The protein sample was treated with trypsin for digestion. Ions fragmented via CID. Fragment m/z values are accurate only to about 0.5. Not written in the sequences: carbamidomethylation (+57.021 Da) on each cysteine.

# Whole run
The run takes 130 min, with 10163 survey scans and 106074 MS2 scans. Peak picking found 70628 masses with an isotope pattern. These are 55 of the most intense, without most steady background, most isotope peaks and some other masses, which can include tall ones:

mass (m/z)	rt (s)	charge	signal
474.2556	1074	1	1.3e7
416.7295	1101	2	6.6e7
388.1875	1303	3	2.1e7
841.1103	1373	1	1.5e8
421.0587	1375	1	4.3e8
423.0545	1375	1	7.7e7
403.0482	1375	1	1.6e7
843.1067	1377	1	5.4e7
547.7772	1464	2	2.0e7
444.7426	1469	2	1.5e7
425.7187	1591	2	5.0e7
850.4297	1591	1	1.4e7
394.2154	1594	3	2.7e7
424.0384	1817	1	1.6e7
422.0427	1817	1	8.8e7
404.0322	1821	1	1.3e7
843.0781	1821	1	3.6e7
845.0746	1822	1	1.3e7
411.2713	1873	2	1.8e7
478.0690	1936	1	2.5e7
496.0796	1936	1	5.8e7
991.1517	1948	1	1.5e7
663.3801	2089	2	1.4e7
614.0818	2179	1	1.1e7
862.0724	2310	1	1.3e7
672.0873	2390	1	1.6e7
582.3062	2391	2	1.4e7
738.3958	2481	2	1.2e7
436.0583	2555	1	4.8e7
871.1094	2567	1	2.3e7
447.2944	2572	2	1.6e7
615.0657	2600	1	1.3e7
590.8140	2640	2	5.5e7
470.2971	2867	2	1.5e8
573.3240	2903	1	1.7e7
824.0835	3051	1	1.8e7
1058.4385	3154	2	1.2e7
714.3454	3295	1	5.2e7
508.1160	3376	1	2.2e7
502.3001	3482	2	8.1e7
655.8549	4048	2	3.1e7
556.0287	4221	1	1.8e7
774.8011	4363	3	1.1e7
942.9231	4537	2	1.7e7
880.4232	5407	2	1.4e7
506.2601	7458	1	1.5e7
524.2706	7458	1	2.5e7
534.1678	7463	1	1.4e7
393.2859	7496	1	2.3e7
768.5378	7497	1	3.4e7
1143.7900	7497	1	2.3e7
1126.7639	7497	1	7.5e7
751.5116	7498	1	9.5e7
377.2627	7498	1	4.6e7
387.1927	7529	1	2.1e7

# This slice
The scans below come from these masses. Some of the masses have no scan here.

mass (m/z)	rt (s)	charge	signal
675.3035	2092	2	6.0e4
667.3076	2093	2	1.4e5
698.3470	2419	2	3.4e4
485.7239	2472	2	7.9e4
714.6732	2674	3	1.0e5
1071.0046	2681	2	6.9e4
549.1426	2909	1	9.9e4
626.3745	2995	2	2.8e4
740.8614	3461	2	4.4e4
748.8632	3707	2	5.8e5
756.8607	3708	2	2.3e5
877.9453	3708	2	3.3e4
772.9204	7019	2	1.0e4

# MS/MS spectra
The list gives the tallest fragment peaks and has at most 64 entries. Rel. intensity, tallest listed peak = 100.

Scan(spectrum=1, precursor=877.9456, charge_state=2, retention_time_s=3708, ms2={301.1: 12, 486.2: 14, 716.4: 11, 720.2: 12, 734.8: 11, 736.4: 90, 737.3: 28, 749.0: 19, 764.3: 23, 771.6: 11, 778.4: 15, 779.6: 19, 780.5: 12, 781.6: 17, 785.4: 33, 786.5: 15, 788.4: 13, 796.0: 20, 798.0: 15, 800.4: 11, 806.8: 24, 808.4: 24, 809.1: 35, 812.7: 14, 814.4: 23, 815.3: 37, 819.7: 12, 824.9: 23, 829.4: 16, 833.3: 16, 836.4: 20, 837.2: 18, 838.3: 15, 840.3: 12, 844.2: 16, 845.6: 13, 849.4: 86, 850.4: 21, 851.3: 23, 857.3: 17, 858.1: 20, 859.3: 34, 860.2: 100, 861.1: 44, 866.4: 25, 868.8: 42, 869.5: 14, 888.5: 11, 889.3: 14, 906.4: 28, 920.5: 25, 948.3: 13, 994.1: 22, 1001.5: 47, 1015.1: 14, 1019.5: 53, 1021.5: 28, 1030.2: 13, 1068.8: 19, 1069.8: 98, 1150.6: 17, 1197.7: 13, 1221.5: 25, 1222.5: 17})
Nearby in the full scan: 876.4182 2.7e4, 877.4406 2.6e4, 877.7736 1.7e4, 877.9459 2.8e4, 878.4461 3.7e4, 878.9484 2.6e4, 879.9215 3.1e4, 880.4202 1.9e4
Sequences that fit:
#1 VYSLAAETALPVDDYK, probability 90%
Peak identities: {"b_7-H2O": 716.4, "y_6": 736.4, "y_6 13C": 737.3, "y_7": 849.4, "y_7 13C": 850.4, "prec-H2O(2+)": 868.8, "b_9-H2O": 888.5, "b_9": 906.4, "y_8": 920.5, "b_10-H2O": 1001.5, "b_10": 1019.5, "y_9": 1021.5, "y_10": 1150.6, "b_12-H2O": 1197.7, "y_11": 1221.5, "y_11 13C": 1222.5}

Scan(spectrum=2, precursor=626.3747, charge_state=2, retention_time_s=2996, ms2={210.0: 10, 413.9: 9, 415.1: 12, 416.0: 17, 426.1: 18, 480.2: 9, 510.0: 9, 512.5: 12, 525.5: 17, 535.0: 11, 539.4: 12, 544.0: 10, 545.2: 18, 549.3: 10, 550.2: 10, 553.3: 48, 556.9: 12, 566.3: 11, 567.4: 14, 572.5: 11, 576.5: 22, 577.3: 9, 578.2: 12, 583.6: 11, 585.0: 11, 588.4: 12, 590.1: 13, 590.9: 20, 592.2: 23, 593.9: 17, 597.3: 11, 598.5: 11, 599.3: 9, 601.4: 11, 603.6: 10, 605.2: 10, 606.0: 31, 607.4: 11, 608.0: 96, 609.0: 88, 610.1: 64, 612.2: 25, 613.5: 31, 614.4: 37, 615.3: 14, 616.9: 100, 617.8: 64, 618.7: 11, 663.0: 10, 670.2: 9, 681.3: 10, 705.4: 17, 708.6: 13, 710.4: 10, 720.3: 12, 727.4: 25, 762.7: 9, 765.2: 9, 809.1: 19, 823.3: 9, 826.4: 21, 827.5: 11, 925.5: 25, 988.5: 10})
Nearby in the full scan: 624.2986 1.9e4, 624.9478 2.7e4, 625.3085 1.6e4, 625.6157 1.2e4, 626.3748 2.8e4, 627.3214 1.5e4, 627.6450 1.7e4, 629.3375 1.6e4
Sequences that fit:
#1 NLVVVSSPPLAR, probability 98%
Peak identities: {"y_8(2+)": 413.9, "b_4": 426.1, "y_5": 553.3, "b_6": 612.2, "prec-H2O(2+)": 616.9, "b_7-H2O": 681.3, "y_7": 727.4, "y_8": 826.4, "y_8 13C": 827.5, "y_9": 925.5, "b_10-H2O": 988.5}

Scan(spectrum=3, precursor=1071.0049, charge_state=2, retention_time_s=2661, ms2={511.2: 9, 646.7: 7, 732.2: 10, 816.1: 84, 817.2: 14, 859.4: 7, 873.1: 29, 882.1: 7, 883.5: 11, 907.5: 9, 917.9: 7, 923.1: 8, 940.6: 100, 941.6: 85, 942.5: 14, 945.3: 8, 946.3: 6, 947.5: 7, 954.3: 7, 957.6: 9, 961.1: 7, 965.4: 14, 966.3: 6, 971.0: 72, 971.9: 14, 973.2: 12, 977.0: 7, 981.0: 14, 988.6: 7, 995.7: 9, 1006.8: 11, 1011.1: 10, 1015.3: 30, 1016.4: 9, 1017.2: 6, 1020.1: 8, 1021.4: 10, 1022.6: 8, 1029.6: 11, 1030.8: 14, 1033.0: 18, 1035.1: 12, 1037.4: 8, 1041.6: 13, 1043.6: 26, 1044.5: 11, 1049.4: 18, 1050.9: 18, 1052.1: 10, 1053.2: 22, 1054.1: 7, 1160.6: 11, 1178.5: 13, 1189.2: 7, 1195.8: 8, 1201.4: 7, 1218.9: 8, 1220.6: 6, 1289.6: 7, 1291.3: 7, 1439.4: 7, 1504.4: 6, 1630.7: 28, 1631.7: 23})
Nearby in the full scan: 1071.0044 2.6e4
Sequences that fit:
#1 EAPVNPPEEYPSVQAEQEK, probability 90%
Peak identities: {"b_5": 511.2, "y_6": 732.2, "y_14(2+)": 816.1, "y_15(2+)": 873.1, "b_9-H2O": 945.3, "y_17(2+)": 971.0, "y_18(2+)": 1006.8, "y_9": 1015.3, "y_9 13C": 1016.4, "y_10": 1178.5, "y_11-H2O": 1289.6, "y_14": 1630.7, "y_14 13C": 1631.7}

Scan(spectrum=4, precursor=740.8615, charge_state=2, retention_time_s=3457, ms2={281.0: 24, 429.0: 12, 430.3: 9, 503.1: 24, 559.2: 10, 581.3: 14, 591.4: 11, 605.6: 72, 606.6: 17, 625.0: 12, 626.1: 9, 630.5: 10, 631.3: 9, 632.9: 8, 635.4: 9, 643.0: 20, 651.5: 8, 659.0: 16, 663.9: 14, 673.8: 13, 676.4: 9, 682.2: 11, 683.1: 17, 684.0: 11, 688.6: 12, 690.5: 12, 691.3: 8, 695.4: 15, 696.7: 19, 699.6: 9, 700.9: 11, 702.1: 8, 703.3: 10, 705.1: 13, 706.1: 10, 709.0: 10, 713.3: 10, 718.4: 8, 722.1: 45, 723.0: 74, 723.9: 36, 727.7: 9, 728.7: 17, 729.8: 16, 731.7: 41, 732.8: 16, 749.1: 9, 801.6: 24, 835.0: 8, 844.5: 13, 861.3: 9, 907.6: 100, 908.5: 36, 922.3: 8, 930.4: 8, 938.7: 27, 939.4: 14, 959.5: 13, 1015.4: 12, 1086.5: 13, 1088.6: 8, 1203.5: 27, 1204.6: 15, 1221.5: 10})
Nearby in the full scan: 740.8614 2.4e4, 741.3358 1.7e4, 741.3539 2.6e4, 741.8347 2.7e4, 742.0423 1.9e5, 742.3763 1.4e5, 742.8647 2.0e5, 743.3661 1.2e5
Sequences that fit:
#1 NYDEDTLAEGIIK, probability 85%
Peak identities: {"y_4": 430.3, "y_5": 559.2, "y_6": 630.5, "prec-H2O(2+)": 731.7, "y_8": 844.5, "b_8": 922.3, "y_9": 959.5, "y_10": 1088.6, "y_11 or b_11-H2O": 1203.5, "b_11": 1221.5}

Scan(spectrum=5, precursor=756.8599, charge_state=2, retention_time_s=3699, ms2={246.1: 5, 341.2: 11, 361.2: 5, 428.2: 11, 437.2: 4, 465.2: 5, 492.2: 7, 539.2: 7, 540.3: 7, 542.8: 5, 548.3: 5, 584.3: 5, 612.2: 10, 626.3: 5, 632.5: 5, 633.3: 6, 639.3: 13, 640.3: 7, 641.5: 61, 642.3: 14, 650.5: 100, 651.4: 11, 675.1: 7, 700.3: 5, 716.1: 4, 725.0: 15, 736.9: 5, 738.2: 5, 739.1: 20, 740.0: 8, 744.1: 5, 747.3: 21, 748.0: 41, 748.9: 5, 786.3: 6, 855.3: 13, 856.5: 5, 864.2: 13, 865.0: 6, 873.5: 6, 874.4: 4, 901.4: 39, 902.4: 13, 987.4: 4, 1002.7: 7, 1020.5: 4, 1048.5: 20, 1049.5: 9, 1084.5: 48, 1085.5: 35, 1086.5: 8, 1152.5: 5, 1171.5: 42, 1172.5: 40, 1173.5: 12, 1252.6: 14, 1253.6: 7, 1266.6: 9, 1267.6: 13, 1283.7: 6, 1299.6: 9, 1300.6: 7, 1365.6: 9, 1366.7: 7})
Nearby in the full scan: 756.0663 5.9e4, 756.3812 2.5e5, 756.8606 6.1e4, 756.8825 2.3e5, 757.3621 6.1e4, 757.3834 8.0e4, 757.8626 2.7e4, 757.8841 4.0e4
Sequences that fit:
#1 LM[+15.9949]GFFPNESEVAR, probability 90%
Peak identities: {"y_2": 246.1, "a_4": 437.2, "b_4": 465.2, "a_5": 584.3, "b_5": 612.2, "y_12(2+)": 700.3, "prec-H2O(2+)": 748.0, "y_7-H2O": 786.3, "y_8": 901.4, "y_8 13C": 902.4, "y_9": 1048.5, "y_9 13C": 1049.5, "y_11": 1252.6, "y_11 13C": 1253.6, "b_11": 1267.6}

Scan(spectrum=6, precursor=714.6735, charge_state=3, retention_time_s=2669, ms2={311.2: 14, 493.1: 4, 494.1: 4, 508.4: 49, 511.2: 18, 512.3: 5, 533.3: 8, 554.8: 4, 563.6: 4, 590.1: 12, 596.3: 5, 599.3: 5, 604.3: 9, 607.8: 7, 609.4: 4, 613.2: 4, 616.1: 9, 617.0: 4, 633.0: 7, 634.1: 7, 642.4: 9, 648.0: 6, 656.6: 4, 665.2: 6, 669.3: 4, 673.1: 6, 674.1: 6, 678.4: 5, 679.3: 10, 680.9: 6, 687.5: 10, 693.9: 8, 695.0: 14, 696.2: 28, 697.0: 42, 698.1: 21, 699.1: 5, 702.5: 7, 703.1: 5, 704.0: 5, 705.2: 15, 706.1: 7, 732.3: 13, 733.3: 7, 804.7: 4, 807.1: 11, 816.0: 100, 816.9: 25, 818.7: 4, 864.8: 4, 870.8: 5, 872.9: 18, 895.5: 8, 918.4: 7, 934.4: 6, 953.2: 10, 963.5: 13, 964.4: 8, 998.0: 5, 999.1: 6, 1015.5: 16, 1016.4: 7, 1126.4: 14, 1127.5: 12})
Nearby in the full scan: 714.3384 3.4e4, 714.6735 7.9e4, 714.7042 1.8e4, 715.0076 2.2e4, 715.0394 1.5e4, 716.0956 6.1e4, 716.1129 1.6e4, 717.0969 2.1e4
Sequences that fit:
#1 EAPVNPPEEYPSVQAEQEK at M+1, probability 99%
Peak identities: {"y_9(2+)": 508.4, "b_5": 511.2, "b_5 13C": 512.3, "y_4": 533.3, "y_10(2+) or b_6-H2O": 590.1, "y_5": 604.3, "b_13(2+) or b_7": 705.2, "y_6": 732.3, "y_6 13C": 733.3, "y_14-H2O(2+)": 807.1, "y_14(2+)": 816.0, "y_15(2+)": 872.9, "y_8": 918.4, "b_9": 963.5, "b_9 13C": 964.4, "y_9": 1015.5, "y_9 13C": 1016.4, "b_10": 1126.4, "b_10 13C": 1127.5}

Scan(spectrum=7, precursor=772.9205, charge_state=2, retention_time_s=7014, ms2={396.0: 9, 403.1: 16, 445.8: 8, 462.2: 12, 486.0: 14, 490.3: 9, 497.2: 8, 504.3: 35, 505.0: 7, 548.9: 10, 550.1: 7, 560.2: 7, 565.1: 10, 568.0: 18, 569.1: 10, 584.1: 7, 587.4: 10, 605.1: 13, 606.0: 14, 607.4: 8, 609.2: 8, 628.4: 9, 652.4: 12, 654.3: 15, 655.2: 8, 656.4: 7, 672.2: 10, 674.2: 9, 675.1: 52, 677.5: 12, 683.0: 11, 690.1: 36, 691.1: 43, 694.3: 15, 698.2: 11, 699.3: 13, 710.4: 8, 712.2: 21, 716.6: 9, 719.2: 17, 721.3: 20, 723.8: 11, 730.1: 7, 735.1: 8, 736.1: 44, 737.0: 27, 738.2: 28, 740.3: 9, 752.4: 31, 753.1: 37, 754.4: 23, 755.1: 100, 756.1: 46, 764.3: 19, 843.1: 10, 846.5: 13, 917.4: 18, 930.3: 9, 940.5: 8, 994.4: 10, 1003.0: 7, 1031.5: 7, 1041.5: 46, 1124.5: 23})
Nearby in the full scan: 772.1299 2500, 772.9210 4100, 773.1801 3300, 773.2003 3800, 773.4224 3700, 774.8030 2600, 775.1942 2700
Sequences that fit:
#1 [+42.0106]-MDLLIAQITTDLR, probability 90%
Peak identities: {"y_3": 403.1, "b_4-H2O": 497.2, "y_4": 504.3, "y_5-H2O": 587.4, "y_5": 605.1, "b_5": 628.4, "b_6": 699.3, "y_7": 846.5, "y_8": 917.4, "b_8": 940.5, "b_9": 1041.5, "b_10-H2O": 1124.5}

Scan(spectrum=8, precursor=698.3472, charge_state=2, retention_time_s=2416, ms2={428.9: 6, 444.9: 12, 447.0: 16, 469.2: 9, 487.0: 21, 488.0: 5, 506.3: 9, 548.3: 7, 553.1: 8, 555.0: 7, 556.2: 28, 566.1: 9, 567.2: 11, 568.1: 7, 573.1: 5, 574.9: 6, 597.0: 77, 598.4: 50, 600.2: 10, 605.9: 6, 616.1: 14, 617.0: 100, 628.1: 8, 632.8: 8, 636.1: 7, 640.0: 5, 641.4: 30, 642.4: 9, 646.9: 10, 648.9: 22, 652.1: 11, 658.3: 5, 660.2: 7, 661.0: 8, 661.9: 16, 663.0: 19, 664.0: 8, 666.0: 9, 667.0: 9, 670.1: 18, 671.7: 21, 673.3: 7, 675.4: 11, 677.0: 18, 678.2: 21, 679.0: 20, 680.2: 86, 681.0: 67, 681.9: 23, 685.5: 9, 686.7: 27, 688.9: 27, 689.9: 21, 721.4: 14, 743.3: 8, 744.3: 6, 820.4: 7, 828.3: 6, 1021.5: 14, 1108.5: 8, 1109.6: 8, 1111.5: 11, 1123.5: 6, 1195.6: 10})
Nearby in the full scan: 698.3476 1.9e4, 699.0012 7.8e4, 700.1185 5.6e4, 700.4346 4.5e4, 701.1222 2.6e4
Sequences that fit:
#1 SISSGDQSQFAIR, probability 99%
Peak identities: {"y_4": 506.3, "y_10(2+)": 555.0, "y_11(2+)": 598.4, "b_7-NH3": 658.3, "b_7": 675.4, "y_6": 721.4, "y_9": 1021.5, "y_10 or b_11": 1108.5, "y_11": 1195.6}

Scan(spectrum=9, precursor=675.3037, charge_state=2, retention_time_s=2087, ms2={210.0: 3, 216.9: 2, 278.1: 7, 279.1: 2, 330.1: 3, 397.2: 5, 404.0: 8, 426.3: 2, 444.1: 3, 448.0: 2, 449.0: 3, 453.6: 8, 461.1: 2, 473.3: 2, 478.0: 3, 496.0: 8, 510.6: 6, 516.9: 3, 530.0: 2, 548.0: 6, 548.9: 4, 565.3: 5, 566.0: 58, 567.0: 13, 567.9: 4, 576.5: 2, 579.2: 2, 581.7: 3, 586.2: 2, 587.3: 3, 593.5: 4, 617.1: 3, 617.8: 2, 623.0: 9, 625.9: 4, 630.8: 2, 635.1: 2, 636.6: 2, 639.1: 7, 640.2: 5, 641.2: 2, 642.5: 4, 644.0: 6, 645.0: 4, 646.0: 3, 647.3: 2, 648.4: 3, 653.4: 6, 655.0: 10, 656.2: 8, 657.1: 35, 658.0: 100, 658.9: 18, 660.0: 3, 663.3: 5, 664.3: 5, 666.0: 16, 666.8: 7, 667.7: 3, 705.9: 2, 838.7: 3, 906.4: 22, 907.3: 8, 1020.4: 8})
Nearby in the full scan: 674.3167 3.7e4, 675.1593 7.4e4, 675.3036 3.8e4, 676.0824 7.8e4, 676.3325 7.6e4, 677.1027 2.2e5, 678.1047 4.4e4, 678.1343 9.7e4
Sequences that fit:
#1 SELNPM[+15.9949]QDASGGK, probability 90%
Peak identities: {"b_2": 216.9, "b_4-H2O": 426.3, "b_4": 444.1, "y_9(2+)": 453.6, "y_12-H2O(2+)": 623.0, "prec-H2O(2+)": 666.0, "y_9": 906.4, "y_9 13C": 907.3, "y_10": 1020.4}

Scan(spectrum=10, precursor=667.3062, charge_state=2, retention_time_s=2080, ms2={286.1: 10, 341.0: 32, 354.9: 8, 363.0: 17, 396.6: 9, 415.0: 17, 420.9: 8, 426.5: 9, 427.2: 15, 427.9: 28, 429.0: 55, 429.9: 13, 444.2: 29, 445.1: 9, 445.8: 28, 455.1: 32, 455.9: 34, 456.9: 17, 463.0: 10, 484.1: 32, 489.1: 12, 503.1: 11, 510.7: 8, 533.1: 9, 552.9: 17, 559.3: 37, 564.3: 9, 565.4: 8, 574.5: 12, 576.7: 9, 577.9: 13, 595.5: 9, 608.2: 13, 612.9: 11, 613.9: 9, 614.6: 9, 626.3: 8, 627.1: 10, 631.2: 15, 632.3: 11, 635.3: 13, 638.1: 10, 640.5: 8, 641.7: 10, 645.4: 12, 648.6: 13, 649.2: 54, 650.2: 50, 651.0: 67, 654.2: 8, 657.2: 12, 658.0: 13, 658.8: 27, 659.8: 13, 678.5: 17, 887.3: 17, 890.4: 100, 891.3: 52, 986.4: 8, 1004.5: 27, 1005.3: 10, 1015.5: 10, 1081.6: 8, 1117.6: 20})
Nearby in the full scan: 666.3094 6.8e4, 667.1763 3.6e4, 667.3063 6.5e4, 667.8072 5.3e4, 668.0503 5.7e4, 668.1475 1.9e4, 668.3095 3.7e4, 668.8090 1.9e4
Compared with scan 9, the neutral mass is about 16.00 Da lighter. The peaks in common include that scan's b_4. Moved by the same mass, divided by the ion's charge: that scan's y_9 to 890.4, y_9(2+) to 445.8, y_10 to 1004.5.
Sequences that fit:
#1 SELNPMQDASGGK, probability 90%
Peak identities: {"b_4-NH3": 427.2, "b_4": 444.2, "b_4 13C": 445.1, "y_9(2+)": 445.8, "y_10(2+)": 503.1, "y_11(2+)": 559.3, "b_6-H2O": 654.2, "y_9": 890.4, "y_9 13C": 891.3, "y_10": 1004.5, "y_11": 1117.6}

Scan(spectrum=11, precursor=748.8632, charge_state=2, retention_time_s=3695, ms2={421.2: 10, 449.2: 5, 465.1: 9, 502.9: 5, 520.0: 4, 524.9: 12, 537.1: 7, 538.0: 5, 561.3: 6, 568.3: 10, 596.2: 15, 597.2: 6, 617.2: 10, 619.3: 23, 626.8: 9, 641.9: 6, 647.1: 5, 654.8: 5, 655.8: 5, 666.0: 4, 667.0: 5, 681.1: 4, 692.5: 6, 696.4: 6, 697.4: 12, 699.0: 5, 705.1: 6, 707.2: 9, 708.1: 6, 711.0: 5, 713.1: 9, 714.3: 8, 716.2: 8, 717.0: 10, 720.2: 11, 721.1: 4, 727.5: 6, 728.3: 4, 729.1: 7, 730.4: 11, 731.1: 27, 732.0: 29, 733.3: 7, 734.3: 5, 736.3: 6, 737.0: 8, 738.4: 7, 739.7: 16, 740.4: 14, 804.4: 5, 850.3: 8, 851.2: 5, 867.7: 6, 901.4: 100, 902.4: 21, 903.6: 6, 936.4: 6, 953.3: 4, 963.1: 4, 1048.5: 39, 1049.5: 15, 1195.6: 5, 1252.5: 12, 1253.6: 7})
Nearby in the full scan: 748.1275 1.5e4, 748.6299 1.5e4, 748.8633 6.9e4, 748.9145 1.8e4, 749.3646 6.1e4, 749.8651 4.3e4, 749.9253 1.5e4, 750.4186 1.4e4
Relative to scan 5, the neutral mass is about 15.99 Da lighter. Recurring here: scan 5's y_8, y_9 and y_11. Moved by the same mass: that scan's b_4 to 449.2, b_5 to 596.2.
Sequences that fit:
#1 LMGFFPNESEVAR, probability 99%
Peak identities: {"a_4": 421.2, "b_4": 449.2, "y_9(2+)": 524.9, "y_5": 561.3, "a_5": 568.3, "b_5": 596.2, "b_5 13C": 597.2, "y_11(2+)": 626.8, "prec-H2O(2+)": 739.7, "y_7": 804.4, "y_8": 901.4, "y_8 13C": 902.4, "b_8": 936.4, "y_9": 1048.5, "y_9 13C": 1049.5, "y_10": 1195.6, "y_11": 1252.5, "y_11 13C": 1253.6}

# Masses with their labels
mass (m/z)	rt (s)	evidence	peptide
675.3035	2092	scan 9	SELNPM[+15.9949]QDASGGK
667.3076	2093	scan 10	SELNPMQDASGGK
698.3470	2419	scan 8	SISSGDQSQFAIR
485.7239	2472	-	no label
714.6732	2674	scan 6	EAPVNPPEEYPSVQAEQEK at M+1
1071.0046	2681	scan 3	EAPVNPPEEYPSVQAEQEK
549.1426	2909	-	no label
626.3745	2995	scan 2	NLVVVSSPPLAR
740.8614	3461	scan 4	NYDEDTLAEGIIK
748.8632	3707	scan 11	LMGFFPNESEVAR
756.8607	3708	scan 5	LM[+15.9949]GFFPNESEVAR
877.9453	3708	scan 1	VYSLAAETALPVDDYK
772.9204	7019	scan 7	[+42.0106]-MDLLIAQITTDLR